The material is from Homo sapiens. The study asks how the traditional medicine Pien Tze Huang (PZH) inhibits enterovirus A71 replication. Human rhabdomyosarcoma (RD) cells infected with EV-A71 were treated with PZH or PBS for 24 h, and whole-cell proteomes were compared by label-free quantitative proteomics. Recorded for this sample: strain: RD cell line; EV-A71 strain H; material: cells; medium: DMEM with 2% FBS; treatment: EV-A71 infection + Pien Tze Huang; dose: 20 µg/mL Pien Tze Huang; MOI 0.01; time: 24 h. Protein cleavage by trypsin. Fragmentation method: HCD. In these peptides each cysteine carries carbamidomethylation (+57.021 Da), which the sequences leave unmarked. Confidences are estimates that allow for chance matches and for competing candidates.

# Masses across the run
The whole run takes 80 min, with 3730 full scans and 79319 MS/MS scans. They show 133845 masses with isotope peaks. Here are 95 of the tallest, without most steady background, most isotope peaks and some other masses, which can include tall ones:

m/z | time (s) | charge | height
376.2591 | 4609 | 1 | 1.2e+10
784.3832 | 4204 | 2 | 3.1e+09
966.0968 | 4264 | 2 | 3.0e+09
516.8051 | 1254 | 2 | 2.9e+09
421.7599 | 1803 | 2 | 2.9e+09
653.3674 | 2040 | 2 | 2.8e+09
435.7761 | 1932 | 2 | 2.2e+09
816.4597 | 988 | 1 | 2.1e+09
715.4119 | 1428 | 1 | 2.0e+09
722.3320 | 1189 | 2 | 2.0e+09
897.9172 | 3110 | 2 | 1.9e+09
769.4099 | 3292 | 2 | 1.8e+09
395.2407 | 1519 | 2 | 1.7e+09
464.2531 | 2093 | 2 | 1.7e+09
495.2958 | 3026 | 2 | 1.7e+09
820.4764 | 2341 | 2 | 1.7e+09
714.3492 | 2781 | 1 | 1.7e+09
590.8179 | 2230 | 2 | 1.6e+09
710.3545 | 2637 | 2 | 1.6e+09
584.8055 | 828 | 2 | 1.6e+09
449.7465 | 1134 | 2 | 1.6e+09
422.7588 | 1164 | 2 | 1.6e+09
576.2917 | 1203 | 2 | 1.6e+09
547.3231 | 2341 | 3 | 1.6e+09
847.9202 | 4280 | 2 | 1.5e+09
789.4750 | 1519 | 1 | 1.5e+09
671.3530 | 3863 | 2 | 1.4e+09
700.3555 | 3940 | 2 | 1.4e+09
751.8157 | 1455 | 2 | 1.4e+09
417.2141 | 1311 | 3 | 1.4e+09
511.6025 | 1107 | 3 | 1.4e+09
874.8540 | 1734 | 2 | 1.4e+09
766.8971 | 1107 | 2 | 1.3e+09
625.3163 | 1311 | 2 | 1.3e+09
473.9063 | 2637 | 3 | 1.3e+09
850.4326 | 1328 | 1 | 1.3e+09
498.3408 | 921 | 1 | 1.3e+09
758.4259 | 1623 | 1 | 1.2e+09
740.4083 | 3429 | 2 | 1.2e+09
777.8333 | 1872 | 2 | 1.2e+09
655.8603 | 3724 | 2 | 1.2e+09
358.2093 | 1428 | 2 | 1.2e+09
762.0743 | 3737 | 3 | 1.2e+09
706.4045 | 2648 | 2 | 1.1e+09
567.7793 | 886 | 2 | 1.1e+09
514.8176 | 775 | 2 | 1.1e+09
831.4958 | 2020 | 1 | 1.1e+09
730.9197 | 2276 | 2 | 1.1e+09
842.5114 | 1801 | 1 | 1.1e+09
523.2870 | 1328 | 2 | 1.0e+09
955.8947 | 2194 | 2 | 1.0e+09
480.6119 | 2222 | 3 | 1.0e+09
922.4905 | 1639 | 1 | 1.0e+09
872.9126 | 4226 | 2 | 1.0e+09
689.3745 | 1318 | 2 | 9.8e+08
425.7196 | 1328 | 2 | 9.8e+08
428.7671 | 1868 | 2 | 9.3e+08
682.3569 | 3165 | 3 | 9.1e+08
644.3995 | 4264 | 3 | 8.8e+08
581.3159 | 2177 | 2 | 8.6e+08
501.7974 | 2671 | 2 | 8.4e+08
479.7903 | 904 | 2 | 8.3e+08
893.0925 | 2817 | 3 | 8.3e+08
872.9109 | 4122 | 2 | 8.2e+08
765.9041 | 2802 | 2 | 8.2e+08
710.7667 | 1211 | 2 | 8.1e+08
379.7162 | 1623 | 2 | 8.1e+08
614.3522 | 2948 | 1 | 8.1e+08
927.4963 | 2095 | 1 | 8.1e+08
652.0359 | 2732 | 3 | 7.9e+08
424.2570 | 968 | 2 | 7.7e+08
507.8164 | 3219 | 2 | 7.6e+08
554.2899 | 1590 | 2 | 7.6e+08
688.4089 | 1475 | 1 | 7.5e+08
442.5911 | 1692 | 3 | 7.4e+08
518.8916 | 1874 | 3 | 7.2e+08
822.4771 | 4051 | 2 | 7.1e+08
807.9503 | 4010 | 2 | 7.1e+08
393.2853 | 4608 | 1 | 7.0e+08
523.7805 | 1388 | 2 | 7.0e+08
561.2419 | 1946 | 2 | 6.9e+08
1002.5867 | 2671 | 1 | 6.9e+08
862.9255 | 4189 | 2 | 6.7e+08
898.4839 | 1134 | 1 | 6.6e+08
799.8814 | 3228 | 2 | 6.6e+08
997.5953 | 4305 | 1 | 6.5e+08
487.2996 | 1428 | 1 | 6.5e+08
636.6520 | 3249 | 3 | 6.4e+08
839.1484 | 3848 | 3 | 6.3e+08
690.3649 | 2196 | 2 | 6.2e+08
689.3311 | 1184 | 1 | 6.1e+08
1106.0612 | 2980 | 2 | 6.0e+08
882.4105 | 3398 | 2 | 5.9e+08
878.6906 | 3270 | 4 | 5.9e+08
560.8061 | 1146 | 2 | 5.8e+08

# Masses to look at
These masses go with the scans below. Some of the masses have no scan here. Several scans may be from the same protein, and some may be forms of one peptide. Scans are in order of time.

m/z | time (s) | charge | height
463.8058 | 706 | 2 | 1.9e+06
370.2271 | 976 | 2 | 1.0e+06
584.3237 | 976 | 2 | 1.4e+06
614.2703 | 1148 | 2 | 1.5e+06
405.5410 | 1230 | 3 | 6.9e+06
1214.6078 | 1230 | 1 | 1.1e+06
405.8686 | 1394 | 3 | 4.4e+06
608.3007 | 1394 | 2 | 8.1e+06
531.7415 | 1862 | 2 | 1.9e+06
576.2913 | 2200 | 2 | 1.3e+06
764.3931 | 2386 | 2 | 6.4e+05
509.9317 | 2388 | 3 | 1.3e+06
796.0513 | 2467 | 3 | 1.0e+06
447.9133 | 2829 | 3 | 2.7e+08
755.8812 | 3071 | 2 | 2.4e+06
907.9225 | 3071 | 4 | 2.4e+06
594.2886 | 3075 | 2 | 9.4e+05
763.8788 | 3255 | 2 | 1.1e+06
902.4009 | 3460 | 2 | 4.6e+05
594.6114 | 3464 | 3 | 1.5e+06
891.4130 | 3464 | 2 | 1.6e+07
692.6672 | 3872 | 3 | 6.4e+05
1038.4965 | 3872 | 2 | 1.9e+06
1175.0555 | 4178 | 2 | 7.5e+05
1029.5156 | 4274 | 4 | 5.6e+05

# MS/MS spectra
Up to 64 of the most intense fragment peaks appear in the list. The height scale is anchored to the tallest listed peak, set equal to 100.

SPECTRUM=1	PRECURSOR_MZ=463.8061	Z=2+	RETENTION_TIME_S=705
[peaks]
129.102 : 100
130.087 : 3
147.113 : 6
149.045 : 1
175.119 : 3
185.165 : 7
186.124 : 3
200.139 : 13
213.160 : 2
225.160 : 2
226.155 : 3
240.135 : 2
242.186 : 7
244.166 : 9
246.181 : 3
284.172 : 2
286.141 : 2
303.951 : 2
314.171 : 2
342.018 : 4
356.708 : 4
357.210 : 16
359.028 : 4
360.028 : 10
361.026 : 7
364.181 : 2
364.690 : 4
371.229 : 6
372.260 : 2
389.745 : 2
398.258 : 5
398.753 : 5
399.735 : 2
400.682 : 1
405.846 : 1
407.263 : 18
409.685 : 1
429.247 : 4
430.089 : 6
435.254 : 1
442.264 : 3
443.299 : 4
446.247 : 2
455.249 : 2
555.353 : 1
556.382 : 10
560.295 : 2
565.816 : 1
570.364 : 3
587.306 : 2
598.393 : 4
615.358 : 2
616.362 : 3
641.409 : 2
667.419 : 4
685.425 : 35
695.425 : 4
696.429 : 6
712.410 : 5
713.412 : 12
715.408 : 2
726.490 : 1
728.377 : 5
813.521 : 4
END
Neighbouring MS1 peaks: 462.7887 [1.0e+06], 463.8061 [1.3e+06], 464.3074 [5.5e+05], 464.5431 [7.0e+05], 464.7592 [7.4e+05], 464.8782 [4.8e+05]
Match: IKEIAKPK
Confidence: 0.99
Source protein: Prolyl 4-hydroxylase subunit alpha-2 (P4HA2, O15460)
What each peak is:
y(1)-H2O	129.10
y(6)	685.43
y(7)++	407.26
y(5)	556.38
y(2)	244.17
b(2)	242.19
b(3)	371.23
y(1)	147.11
y(7)-NH3++	398.75
y(7)-H2O++	398.26
y(4)	443.30
y(6)-H2O	667.42
y(7)	813.52
internal KEIA	442.26
y(2)-H2O	226.16
y(1)-NH3	130.09
y(3)	372.26
internal EIA	314.17
b(2)-NH3	225.16
b(5)	555.35

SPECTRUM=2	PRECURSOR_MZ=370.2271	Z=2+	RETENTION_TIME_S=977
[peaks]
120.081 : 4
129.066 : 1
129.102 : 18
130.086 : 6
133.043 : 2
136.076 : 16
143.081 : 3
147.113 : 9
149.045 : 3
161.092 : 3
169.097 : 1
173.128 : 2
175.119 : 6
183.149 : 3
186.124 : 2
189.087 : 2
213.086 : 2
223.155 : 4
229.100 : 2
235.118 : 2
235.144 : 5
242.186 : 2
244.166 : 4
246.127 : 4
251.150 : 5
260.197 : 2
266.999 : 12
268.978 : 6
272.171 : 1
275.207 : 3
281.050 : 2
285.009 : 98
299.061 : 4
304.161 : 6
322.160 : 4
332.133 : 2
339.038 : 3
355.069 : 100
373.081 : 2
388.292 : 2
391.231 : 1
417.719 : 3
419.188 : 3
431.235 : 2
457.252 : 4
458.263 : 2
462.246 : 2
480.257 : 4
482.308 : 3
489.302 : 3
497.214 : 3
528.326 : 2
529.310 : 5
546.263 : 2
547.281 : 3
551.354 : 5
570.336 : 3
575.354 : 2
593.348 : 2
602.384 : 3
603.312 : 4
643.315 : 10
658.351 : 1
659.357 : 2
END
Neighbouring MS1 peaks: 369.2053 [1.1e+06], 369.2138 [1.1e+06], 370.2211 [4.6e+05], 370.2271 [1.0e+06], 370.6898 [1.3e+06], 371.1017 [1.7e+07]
Match: HLGATIK
Confidence: 0.90
Source protein: Histone-lysine N-methyltransferase 2C (KMT2C, Q8NEZ4)
What each peak is:
y(1)-H2O	129.10
y(1)	147.11
y(1)-NH3	130.09
b(2)	251.15
b(5)	480.26
a(2)	223.16
y(6)	602.38
y(5)	489.30
b(5)-H2O	462.25
y(2)	260.20
y(2)-H2O	242.19

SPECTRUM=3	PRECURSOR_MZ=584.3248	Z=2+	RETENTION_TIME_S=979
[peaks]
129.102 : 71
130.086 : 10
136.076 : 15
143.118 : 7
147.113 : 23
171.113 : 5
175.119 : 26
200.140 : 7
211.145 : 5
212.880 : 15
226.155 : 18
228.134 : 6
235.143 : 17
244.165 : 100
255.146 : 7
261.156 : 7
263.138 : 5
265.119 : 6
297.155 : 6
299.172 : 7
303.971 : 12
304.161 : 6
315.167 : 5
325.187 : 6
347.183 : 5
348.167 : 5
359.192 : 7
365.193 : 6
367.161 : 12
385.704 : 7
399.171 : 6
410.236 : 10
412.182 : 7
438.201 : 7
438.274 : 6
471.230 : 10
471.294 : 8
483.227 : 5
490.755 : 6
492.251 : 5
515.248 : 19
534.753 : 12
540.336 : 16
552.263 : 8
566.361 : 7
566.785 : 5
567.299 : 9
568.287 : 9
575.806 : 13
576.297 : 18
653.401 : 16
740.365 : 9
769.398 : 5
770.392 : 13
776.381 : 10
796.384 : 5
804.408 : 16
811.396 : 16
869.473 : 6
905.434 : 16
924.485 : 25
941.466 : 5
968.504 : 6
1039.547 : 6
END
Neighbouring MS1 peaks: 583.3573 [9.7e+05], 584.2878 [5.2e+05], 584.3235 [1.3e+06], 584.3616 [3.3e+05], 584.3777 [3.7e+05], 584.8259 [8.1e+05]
Match: KAEADPQAIPK
Confidence: 0.99
Source protein: Methyl-CpG-binding protein 2 (MECP2, P51608)
What each peak is:
y(2)	244.17
y(1)-H2O	129.10
b(9)	924.49
y(1)	147.11
b(5)	515.25
y(2)-H2O	226.16
y(6)	653.40
b(8)	811.40
precursor-NH3++	575.81
y(1)-NH3	130.09
b(7)	740.37
b(2)	200.14
internal ADPQ	412.18
y(10)	1039.55
internal PQA	297.16
y(9)	968.50

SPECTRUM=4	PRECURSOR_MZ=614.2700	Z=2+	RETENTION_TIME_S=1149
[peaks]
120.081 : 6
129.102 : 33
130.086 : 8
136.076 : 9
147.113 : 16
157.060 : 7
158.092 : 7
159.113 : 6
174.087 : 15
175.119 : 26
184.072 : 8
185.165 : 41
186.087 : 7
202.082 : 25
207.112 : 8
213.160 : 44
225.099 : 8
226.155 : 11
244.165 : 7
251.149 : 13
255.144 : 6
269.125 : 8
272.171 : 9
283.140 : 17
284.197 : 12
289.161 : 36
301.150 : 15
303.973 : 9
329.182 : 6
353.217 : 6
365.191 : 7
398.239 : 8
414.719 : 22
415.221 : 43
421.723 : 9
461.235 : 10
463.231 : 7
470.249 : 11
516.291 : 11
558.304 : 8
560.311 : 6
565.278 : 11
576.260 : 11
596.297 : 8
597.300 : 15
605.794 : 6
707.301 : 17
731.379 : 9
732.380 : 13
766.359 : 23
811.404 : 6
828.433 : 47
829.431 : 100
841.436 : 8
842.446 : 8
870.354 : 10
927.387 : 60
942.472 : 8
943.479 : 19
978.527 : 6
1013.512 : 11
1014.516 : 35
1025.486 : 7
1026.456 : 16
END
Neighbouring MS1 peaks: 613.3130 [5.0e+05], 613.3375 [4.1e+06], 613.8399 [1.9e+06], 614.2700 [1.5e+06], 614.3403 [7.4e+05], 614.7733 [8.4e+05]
Match: NSVGYMDDQAK
Confidence: 0.99
Source protein: Collagen alpha-2(V) chain (COL5A2, P05997)
What each peak is:
y(8)	927.39
y(1)-H2O	129.10
b(2)	202.08
y(6)	707.30
b(3)-H2O	283.14
y(9)	1026.46
y(1)	147.11
a(2)	174.09
b(3)	301.15
y(5)	576.26
y(4)	461.24
imm Y	136.08
y(1)-NH3	130.09
b(2)-H2O	184.07
y(3)-NH3	329.18
Another precursor seems to contribute: VLANPGNSQVAR (2+), giving y(1) 175.12, b(2) 213.16, b(3) 284.20, b(4) 398.24, y(5) 560.31, y(7) 731.38, y(8) 828.43, y(9) 942.47, y(10) 1013.51

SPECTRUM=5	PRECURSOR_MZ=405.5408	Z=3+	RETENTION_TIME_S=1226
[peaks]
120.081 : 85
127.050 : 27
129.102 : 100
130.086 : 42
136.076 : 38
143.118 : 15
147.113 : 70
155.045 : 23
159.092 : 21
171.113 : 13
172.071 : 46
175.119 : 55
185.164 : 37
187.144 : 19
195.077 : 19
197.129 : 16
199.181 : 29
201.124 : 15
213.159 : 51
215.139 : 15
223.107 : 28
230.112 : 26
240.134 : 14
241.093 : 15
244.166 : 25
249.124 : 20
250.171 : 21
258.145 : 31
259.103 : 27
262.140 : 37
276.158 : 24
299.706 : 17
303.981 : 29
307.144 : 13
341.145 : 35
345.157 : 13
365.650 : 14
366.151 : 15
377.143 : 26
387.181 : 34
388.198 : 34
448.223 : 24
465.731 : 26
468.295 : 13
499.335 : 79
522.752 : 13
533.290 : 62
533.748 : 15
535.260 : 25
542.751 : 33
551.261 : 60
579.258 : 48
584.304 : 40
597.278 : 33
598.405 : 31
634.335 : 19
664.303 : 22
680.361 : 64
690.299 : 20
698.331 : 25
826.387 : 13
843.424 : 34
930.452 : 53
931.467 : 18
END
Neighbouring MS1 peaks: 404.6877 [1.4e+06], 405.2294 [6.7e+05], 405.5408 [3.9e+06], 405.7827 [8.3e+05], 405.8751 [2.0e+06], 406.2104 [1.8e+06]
Match: IGNSYFKEEK
Confidence: 0.99
Source protein: Stress-induced-phosphoprotein 1 (STIP1, P31948)
What each peak is:
y(1)-H2O	129.10
imm F	120.08
y(1)	147.11
y(5)	680.36
y(4)	533.29
y(9)++	551.26
y(7)	930.45
y(1)-NH3	130.09
imm Y	136.08
y(6)	843.42
y(9)-NH3++	542.75
y(2)-H2O	258.15
internal GNS	259.10
y(7)++	465.73
y(2)	276.16
b(6)-H2O	664.30
internal GNS-H2O	241.09
a(2)	143.12
y(8)++	522.75
b(2)	171.11

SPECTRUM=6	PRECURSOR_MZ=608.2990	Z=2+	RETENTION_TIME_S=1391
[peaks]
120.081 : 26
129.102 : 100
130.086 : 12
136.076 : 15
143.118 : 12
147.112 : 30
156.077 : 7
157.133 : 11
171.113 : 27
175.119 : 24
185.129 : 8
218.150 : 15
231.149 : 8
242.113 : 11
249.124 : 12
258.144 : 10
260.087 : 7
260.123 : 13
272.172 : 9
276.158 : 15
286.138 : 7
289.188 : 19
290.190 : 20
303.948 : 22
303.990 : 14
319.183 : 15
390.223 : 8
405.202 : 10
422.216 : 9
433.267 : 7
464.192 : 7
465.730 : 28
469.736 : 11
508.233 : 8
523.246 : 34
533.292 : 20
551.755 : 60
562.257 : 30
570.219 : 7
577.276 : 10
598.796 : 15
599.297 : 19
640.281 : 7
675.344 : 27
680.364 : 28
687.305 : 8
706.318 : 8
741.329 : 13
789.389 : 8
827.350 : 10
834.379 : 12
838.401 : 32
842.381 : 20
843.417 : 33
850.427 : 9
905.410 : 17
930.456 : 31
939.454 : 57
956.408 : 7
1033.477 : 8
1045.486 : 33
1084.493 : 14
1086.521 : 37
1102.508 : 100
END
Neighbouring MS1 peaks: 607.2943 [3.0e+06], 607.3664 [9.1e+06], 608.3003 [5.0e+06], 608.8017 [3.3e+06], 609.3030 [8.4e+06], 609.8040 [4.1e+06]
Against scan 5, the neutral mass is about 0.98 Da heavier. The peaks in common include that scan's b(2), y(1), y(2), y(4), y(5), y(6), y(7) and y(7)++. Shifted by that mass, divided by the ion's charge: that scan's y(8)++ to 523.25, y(9)++ to 551.76.
Match: IGN(+0.98)SYFKEEK
Confidence: 0.99
Source protein: Stress-induced-phosphoprotein 1 (STIP1, P31948)
What each peak is:
y(1)-H2O	129.10
y(9)	1102.51
y(9)++	551.76
y(8)++	523.25
y(6)	843.42
y(8)	1045.49
y(7)	930.46
y(1)	147.11
y(7)++	465.73
y(5)	680.36
b(2)	171.11
imm F	120.08
y(4)	533.29
precursor-H2O++	599.30
imm Y	136.08
y(2)	276.16
y(9)-H2O	1084.49
y(1)-NH3	130.09
a(2)	143.12
y(3)	405.20
a(3)	258.14
y(6)++	422.22
b(3)	286.14
internal GN(+0.98)S	260.09

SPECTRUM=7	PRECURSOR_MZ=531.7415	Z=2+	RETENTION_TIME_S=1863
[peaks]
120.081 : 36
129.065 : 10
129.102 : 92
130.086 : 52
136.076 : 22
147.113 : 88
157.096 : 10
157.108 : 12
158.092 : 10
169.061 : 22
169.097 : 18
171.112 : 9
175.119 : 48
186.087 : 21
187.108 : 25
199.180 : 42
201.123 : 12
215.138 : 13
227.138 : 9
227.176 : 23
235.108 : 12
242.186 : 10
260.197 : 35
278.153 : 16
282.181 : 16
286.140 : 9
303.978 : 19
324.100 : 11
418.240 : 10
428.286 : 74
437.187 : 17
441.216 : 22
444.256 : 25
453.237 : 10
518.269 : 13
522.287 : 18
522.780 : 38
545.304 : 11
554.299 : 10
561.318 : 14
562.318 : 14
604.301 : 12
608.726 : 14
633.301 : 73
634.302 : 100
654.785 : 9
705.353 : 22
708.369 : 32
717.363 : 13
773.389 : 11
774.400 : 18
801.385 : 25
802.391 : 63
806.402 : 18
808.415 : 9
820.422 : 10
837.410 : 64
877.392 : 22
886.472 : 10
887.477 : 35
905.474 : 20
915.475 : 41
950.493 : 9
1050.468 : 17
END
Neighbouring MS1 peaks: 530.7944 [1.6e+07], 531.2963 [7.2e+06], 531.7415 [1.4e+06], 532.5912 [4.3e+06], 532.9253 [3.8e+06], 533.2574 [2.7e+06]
Match: GQCYLYMK
Confidence: 0.99
Source protein: Protein MAK16 homolog (MAK16, Q9BXY0)
What each peak is:
y(1)-H2O	129.10
y(1)	147.11
y(1)-NH3	130.09
imm Y	136.08
y(3)	441.22
y(6)	877.39
b(2)-NH3	169.06
b(2)	186.09
y(2)	278.15
y(5)	717.36
a(2)	158.09
y(4)	554.30
Another precursor seems to contribute: LGVEFDETTADDRK (3+), giving b(2) 171.11, y(3) 418.24, y(5) 604.30, y(6) 705.35, y(7) 806.40, y(9) 1050.47

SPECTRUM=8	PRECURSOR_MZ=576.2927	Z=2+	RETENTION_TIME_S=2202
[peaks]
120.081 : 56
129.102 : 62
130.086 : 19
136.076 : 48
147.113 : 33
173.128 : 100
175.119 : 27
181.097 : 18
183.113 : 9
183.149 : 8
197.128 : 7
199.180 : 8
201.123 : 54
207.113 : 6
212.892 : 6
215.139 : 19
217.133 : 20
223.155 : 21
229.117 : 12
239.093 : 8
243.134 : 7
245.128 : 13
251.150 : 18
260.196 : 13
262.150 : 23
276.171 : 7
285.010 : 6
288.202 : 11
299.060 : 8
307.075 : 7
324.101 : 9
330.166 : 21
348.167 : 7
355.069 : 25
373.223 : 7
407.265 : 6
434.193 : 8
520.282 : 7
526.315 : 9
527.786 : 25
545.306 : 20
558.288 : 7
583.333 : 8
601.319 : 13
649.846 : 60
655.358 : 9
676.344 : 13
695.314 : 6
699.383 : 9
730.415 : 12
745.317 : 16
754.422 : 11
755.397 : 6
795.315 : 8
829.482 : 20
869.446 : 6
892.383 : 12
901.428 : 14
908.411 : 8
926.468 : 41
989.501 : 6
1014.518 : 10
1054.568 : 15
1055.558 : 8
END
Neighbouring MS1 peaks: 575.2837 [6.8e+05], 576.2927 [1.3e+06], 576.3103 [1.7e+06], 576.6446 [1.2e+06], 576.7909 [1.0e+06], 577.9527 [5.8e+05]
Match: HLDSYEFLK
Confidence: 0.99
Source protein: Centromere protein R (ITGB3BP, Q13352)
What each peak is:
y(1)-H2O	129.10
imm F	120.08
imm Y	136.08
y(1)	147.11
a(2)	223.16
y(1)-NH3	130.09
b(2)	251.15
b(6)	745.32
y(7)	901.43
y(2)	260.20
b(7)	892.38
y(8)	1014.52
b(3)-H2O	348.17
y(3)	407.27
Another precursor seems to contribute: TVEVPFKGDVEHTIR (3+), giving y(1) 175.12, b(2) 201.12, y(2) 288.20, b(3) 330.17, y(6) 754.42, y(7) 869.45, y(8) 926.47, y(9) 1054.57

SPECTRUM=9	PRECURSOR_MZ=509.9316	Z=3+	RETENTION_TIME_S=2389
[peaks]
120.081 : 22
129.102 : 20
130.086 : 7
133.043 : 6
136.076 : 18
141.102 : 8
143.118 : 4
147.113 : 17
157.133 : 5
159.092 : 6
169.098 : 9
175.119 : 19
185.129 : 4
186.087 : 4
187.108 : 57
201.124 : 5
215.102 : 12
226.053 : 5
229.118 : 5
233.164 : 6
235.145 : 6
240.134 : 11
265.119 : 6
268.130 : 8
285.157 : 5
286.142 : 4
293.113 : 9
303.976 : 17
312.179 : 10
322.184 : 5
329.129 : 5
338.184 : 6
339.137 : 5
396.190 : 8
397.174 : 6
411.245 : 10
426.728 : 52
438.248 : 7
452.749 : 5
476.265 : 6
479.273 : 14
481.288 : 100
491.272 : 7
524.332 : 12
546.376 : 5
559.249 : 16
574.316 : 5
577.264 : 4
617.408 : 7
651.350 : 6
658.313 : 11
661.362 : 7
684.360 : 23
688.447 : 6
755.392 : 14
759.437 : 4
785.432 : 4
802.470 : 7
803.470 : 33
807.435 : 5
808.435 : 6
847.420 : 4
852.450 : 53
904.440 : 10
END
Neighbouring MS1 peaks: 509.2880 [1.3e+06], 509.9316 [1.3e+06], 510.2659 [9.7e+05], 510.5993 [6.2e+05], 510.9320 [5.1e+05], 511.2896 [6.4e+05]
Match: QGVEYVPACLVHR
Confidence: 0.99
Source protein: Surfeit locus protein 2 (SURF2, Q15527)
What each peak is:
y(7)	852.45
y(7)++	426.73
y(5)	684.36
y(1)	175.12
imm Y	136.08
b(5)-H2O	559.25
y(6)	755.39
y(4)	524.33
b(6)-H2O	658.31
y(3)	411.25
y(2)	312.18
b(4)-H2O	396.19
b(3)-NH3	268.13
y(8)++	476.27
b(4)-NH3	397.17
imm C(cam)	133.04
internal PAC	329.13
b(3)	285.16
b(2)	186.09
b(5)	577.26
internal GVE	286.14

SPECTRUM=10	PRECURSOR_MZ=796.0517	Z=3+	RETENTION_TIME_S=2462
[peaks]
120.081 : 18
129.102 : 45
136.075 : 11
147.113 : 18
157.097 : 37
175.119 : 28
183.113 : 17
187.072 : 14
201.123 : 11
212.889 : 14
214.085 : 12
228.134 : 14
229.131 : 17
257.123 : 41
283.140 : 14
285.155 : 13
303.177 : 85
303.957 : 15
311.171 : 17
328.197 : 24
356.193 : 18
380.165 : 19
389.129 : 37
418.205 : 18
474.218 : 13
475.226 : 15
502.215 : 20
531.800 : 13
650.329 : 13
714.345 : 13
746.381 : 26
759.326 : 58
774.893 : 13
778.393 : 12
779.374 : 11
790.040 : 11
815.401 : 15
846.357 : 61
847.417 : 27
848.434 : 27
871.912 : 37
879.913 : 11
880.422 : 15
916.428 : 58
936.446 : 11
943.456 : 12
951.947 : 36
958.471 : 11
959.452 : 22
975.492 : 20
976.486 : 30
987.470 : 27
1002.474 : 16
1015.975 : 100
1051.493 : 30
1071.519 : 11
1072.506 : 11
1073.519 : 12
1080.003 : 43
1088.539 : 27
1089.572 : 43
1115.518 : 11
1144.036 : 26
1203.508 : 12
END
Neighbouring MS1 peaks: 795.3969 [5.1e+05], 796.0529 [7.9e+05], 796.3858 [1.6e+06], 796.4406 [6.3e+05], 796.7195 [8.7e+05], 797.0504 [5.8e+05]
Match: VGAGAGAAPFREVDEISPEDDQR
Confidence: 0.99
Source protein: RNA-binding protein 15 (RBM15, Q96T37)
What each peak is:
y(18)++	1015.98
y(2)	303.18
y(7)	846.36
y(15)++	916.43
y(6)	759.33
a(2)	129.10
y(20)++	1080.00
internal GAGA	257.12
b(2)	157.10
y(16)++	951.95
y(19)++	1051.49
y(1)	175.12
y(17)++	987.47
y(22)++	1144.04
a(5)	328.20
y(8)	959.45
y(6)++	380.17
imm F	120.08
y(3)	418.21
b(5)	356.19
internal IS-H2O	183.11
b(3)	228.13
b(15)++	714.35
b(4)	285.16
y(10)	1203.51
precursor-H2O+++	790.04
internal IS	201.12
y(21)++	1115.52

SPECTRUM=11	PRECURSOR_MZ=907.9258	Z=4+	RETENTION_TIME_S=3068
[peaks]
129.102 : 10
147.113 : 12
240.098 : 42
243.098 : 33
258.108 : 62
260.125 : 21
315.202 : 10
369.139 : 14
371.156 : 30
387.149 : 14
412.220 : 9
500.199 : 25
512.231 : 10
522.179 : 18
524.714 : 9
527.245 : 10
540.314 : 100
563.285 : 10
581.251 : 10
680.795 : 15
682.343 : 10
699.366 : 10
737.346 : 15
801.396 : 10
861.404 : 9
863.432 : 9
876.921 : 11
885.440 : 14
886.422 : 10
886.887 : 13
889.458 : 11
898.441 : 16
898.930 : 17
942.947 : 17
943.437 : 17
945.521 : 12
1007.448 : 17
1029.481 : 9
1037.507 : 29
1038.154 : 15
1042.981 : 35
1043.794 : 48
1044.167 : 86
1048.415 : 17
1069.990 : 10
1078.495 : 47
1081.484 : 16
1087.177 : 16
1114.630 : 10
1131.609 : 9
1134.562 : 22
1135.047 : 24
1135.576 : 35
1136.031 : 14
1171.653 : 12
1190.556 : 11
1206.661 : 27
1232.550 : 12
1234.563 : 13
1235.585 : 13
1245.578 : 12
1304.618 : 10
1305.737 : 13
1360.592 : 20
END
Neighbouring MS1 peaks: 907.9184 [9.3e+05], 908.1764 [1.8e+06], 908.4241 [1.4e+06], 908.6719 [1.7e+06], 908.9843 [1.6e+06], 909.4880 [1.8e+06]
Match: unknown

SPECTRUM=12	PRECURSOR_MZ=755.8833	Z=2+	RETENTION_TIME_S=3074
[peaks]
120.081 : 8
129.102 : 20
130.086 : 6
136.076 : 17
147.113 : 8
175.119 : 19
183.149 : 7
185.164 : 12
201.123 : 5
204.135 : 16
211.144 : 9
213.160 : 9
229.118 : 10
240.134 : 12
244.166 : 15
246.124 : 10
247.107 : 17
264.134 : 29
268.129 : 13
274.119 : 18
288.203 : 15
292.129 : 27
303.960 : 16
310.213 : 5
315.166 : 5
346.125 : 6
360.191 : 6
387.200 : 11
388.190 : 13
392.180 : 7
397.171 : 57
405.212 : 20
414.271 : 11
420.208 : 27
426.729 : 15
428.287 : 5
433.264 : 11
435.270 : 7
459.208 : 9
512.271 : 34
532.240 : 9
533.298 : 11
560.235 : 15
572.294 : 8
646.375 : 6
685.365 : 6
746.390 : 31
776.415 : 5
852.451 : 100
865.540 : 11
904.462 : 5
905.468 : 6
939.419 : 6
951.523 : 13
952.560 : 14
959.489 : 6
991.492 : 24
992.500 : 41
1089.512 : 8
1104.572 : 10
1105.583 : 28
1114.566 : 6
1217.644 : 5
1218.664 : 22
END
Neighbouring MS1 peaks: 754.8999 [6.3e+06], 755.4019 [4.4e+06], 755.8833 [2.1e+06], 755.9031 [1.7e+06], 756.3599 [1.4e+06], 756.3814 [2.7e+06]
Compared with scan 9, this peptide measures about 17.02 Da lighter. Shared peaks include scan 9's y(1), y(7) and y(7)++. Moved by the same mass: scan 9's b(3) to 268.13, b(5) to 560.24.
Match: (-17.03)-QGVEYVPACLVHR
Confidence: 0.90
Source protein: Surfeit locus protein 2 (SURF2, Q15527)
What each peak is:
y(7)	852.45
b(4)	397.17
y(1)	175.12
imm Y	136.08
b(5)	560.24
y(7)++	426.73
y(8)	951.52
b(3)	268.13
a(3)	240.13
a(5)	532.24
internal VEY	392.18
internal YVP	360.19
Another precursor seems to contribute: QYIISEELISEGK (2+), giving y(1) 147.11, y(2) 204.14, b(2) 292.13, b(3) 405.21, y(4) 420.21, y(6) 646.38, y(8) 904.46, y(9) 991.49, y(10) 1104.57

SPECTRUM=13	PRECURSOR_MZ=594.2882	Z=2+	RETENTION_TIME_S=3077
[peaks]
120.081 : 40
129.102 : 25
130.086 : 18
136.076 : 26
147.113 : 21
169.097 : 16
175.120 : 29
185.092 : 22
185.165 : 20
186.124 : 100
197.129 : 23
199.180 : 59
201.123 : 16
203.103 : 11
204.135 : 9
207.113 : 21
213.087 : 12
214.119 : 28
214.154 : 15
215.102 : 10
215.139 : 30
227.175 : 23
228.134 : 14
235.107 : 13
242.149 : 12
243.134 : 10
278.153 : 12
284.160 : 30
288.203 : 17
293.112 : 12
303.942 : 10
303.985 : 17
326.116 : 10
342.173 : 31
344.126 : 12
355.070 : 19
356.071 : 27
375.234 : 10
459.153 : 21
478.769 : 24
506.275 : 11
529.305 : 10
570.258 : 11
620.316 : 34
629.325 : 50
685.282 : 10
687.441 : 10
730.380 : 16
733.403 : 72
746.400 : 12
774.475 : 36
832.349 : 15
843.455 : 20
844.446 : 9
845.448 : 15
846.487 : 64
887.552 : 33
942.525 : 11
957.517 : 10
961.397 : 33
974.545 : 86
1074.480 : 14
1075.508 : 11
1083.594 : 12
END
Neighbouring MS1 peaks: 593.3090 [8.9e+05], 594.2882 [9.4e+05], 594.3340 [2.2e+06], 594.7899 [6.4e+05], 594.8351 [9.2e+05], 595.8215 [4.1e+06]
Match: ILEFDYEMK
Confidence: 0.99
Source protein: Sister chromatid cohesion protein DCC1 (DSCC1, Q9BVC3)
What each peak is:
a(2)	199.18
imm F	120.08
y(7)	961.40
imm Y	136.08
y(1)-H2O	129.10
b(2)	227.18
y(1)	147.11
y(1)-NH3	130.09
y(6)	832.35
y(8)	1074.48
y(2)	278.15
y(4)	570.26
y(5)	685.28
Another precursor seems to contribute: NVQILNMVTR (2+), giving y(1) 175.12, b(2) 214.12, y(3) 375.23, y(4) 506.28, y(5) 620.32, y(6) 733.40, y(7) 846.49, y(8) 974.55

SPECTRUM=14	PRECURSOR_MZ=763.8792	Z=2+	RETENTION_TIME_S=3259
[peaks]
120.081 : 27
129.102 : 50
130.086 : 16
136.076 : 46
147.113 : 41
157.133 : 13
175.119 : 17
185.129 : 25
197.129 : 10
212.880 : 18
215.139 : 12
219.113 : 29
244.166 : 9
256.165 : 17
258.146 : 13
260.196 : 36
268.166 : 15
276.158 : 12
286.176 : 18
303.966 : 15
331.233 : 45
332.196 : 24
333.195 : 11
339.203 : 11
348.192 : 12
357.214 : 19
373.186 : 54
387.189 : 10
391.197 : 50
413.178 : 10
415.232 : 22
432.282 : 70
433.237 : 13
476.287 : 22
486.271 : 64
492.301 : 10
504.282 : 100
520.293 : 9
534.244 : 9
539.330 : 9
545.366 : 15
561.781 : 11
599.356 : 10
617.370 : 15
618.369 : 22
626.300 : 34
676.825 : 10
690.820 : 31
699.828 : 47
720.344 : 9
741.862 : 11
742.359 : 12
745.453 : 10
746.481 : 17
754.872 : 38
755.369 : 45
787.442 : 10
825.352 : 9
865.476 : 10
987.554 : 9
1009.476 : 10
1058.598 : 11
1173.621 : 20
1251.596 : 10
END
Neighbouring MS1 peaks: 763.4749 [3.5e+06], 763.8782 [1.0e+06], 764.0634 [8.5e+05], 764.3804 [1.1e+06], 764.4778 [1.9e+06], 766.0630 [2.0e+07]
Match: LAYINPDLALEEK and a calcium ion in place of two protons (+37.947 Da), position not fixed by the fragments
Confidence: 0.65
Source protein: Stress-induced-phosphoprotein 1 (STIP1, P31948), if the peptide is right
What each peak is:
internal YIN	391.20
y(1)-H2O	129.10
imm Y	136.08
precursor-NH3++	755.37
y(1)	147.11
precursor-H2O++	754.87
b(2)	185.13
y(1)-NH3	130.09
a(2)	157.13
y(2)-H2O	258.15
b(3)	348.19
y(2)	276.16
y(3)-H2O	387.19
b(9)	1009.48
b(11)	1251.60
b(7)	825.35

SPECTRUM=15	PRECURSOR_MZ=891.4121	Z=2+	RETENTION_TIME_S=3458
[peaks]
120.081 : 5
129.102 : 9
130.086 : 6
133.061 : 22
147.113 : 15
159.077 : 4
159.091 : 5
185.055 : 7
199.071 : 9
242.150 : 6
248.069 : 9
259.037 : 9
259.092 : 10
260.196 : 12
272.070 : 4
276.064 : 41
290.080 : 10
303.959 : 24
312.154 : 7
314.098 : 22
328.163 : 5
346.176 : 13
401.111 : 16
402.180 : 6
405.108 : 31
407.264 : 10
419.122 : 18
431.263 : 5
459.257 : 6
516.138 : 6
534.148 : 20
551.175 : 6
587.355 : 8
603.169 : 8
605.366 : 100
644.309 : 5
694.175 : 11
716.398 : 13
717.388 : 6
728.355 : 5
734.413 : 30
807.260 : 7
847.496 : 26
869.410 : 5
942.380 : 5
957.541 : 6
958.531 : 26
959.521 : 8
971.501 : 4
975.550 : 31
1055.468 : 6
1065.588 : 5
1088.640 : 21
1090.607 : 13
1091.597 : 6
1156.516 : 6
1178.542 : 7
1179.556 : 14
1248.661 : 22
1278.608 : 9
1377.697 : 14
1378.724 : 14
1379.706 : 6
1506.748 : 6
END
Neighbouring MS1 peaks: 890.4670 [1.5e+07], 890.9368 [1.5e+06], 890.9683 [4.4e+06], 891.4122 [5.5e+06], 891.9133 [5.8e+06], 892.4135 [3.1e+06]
Match: DCEECIQLEPTFIK
Confidence: 0.99
Source protein: Stress-induced-phosphoprotein 1 (STIP1, P31948)
What each peak is:
y(5)	605.37
b(2)	276.06
y(8)	975.55
b(3)	405.11
y(6)	734.41
y(7)	847.50
y(8)-NH3	958.53
y(10)	1248.66
y(9)	1088.64
b(4)	534.15
internal CEE	419.12
internal CEE-H2O	401.11
y(1)	147.11
y(11)	1377.70
internal PTF	346.18
y(6)-H2O	716.40
y(2)	260.20
b(5)	694.18
internal EE	259.09
internal CE	290.08
y(3)	407.26
y(1)-H2O	129.10
a(2)	248.07
y(5)-H2O	587.36
b(6)	807.26
y(6)-NH3	717.39
internal IQ	242.15
y(12)	1506.75
internal PTFI	459.26
b(4)-H2O	516.14
y(1)-NH3	130.09
y(8)-H2O	957.54
internal CIQ	402.18
internal PTF-H2O	328.16
imm F	120.08
internal CE-H2O	272.07

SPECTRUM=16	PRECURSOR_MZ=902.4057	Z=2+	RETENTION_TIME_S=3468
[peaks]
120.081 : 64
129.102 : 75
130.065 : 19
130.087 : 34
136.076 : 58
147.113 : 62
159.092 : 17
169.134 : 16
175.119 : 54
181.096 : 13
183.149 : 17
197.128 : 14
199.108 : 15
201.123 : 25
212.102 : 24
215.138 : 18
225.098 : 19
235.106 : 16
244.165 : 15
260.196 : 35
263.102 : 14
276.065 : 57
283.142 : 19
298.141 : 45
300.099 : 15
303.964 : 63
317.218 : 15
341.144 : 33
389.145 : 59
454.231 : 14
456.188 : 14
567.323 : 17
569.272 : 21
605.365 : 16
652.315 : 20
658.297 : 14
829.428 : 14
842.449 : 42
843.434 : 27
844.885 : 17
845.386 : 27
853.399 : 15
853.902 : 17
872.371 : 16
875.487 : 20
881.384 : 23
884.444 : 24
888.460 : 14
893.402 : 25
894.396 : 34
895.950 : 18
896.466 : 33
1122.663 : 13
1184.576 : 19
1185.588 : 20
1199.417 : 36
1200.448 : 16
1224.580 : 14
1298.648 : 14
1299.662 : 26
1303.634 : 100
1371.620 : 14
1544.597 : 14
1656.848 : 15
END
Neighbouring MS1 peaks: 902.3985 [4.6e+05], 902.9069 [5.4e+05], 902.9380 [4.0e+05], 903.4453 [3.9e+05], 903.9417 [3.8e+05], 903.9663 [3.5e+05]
Match: DCEECIQLEPTFIK with a sodium ion in place of a proton (+21.982 Da) (unlocalised)
Confidence: 0.35
Source protein: Stress-induced-phosphoprotein 1 (STIP1, P31948), if the peptide is right
What each peak is:
y(1)-H2O	129.10
imm F	120.08
y(1)	147.11
b(2)	276.07
y(2)	260.20
y(1)-NH3	130.09
y(13)++ isotope	845.39
y(13)++	844.89
y(5)	605.37
b(12)	1544.60

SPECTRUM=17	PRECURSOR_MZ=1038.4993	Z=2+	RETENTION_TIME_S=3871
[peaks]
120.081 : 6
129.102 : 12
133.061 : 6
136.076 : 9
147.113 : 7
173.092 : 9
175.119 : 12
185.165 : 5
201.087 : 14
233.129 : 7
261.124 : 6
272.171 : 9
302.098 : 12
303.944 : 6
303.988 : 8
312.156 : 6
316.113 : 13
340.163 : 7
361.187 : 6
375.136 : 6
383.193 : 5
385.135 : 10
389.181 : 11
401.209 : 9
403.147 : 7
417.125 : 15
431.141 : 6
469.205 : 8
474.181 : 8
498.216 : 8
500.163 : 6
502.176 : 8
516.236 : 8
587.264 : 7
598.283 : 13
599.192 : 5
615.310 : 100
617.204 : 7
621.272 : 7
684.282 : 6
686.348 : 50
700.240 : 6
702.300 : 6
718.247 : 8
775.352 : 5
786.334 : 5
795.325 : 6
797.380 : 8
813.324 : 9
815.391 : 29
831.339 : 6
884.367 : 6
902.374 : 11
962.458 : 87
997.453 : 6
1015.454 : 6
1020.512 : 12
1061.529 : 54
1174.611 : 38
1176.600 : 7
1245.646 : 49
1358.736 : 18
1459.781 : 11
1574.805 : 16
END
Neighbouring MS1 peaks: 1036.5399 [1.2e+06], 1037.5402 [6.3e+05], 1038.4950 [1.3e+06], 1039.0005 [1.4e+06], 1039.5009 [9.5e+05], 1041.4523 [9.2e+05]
Match: AEDN(+0.98)ADTLALVFEAPNQEK
Confidence: 0.99
Source protein: Proliferating cell nuclear antigen (PCNA, P12004)
What each peak is:
y(5)	615.31
y(8)	962.46
y(9)	1061.53
y(6)	686.35
y(11)	1245.65
y(10)	1174.61
y(7)	815.39
y(12)	1358.74
y(14)	1574.81
internal DN(+0.98)AD	417.13
b(2)	201.09
b(3)	316.11
y(5)-NH3	598.28
internal DN(+0.98)A	302.10
y(1)-H2O	129.10
y(13)	1459.78
b(9)	902.37
a(2)	173.09
b(8)-H2O	813.32
a(5)	474.18
b(5)	502.18
b(7)	718.25
internal PNQE	469.21
y(7)-H2O	797.38
b(6)	617.20
internal PNQ	340.16
y(1)	147.11
a(4)	403.15
b(8)	831.34
b(7)-H2O	700.24
b(9)-H2O	884.37
b(10)	1015.45
imm F	120.08
b(4)	431.14
b(10)-H2O	997.45
b(6)-H2O	599.19

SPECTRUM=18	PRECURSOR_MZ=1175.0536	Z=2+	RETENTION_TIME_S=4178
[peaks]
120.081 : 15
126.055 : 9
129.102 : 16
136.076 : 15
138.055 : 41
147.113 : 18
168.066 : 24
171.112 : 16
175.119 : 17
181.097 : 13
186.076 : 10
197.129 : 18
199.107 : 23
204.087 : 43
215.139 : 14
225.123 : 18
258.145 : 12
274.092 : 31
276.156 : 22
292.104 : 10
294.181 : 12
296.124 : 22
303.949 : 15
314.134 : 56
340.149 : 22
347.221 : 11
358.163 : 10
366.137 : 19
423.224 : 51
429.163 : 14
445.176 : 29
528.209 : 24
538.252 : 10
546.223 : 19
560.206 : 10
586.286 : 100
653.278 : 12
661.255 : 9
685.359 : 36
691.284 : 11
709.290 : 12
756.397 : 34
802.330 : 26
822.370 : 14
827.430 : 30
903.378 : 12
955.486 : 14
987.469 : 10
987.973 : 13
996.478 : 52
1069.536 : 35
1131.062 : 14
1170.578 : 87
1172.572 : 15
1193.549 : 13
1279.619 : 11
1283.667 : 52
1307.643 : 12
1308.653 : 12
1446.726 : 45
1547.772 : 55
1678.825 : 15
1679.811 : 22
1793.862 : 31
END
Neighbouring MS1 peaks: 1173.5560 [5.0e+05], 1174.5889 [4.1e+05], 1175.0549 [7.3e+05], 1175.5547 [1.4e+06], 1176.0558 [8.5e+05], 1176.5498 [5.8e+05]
Match: ELDPTN(+0.98)MTYITNQAAVYFEK
Confidence: 0.98
Source protein: Stress-induced-phosphoprotein 1 (STIP1, P31948)
What each peak is:
y(4)	586.29
y(10)	1170.58
internal DPT	314.13
y(13)	1547.77
y(17)++	996.48
y(11)	1283.67
y(3)	423.22
y(12)	1446.73
y(5)	685.36
y(9)	1069.54
y(6)	756.40
y(15)	1793.86
y(7)	827.43
internal PTN(+0.98)M	445.18
b(7)	802.33
internal PT	199.11
b(3)-H2O	340.15
internal DPT-H2O	296.12
y(2)	276.16
internal PTN(+0.98)MT	546.22
y(1)	147.11
b(2)-H2O	225.12
y(1)-H2O	129.10
internal AV	171.11
y(14)	1678.83
imm F	120.08
imm Y	136.08
y(8)	955.49
internal DPTN(+0.98)	429.16
a(2)	215.14
y(17)-NH3++	987.97
internal PT-H2O	181.10
internal PTN(+0.98)MTY	709.29
y(2)-H2O	258.15
b(8)	903.38
b(6)-H2O	653.28
b(3)	358.16
b(5)-H2O	538.25
y(17)-H2O++	987.47

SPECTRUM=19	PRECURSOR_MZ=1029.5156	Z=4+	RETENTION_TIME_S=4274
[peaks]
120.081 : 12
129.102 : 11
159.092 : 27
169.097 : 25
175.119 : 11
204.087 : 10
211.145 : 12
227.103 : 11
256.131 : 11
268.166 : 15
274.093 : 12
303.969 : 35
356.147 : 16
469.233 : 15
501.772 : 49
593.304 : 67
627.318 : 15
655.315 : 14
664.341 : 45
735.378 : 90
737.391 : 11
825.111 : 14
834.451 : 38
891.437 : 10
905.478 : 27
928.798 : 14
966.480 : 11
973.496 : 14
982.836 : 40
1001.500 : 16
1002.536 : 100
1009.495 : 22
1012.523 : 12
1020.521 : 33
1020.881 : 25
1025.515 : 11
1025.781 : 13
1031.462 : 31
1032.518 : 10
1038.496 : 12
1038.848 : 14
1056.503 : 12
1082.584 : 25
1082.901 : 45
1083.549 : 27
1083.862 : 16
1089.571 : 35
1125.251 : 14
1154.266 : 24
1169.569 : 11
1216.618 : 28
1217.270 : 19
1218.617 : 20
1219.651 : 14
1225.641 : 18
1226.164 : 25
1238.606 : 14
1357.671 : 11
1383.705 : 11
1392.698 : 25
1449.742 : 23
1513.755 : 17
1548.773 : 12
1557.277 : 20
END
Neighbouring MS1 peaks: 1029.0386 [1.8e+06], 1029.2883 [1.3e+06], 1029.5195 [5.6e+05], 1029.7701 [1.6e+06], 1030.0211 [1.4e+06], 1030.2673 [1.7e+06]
Match: unknown

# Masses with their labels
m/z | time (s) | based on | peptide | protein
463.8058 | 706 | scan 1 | IKEIAKPK | P4HA2
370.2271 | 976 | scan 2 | HLGATIK | KMT2C
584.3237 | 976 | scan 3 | KAEADPQAIPK | MECP2
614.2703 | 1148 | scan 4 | NSVGYMDDQAK | COL5A2
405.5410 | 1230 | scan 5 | IGNSYFKEEK | STIP1
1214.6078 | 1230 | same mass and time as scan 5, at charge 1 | IGNSYFKEEK | STIP1
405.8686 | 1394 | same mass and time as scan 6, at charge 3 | IGN(+0.98)SYFKEEK | STIP1
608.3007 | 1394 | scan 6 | IGN(+0.98)SYFKEEK | STIP1
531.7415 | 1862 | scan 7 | GQCYLYMK | MAK16
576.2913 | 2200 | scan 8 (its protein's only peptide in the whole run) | HLDSYEFLK | ITGB3BP (rests on one peptide)
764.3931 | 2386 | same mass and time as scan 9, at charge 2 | QGVEYVPACLVHR | SURF2
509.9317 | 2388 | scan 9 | QGVEYVPACLVHR | SURF2
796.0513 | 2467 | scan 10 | VGAGAGAAPFREVDEISPEDDQR | RBM15
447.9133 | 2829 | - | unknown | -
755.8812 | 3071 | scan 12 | (-17.03)-QGVEYVPACLVHR | SURF2
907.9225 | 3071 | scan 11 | unknown | -
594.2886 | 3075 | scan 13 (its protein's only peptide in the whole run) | ILEFDYEMK | DSCC1 (rests on one peptide)
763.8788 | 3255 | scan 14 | LAYINPDLALEEK with a calcium ion in place of two protons (+37.947 Da) (unlocalised) (uncertain) | STIP1, if the peptide is right
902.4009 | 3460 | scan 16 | DCEECIQLEPTFIK plus a sodium ion in place of a proton (+21.982 Da), site not determined (only a guess) | STIP1, if the peptide is right
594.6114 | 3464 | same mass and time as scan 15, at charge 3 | DCEECIQLEPTFIK | STIP1
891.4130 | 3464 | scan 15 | DCEECIQLEPTFIK | STIP1
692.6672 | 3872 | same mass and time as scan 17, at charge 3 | AEDN(+0.98)ADTLALVFEAPNQEK | PCNA
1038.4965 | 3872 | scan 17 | AEDN(+0.98)ADTLALVFEAPNQEK | PCNA
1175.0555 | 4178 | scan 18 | ELDPTN(+0.98)MTYITNQAAVYFEK | STIP1
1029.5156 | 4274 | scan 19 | unknown | -

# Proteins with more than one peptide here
- Scans 5, 6, 15 and 18: 3 peptides of Stress-induced-phosphoprotein 1 (STIP1, P31948). These scans cover residues 253-272, 306-315 and 416-429 of its 543 residues. Scans 14 and 16 may belong here too.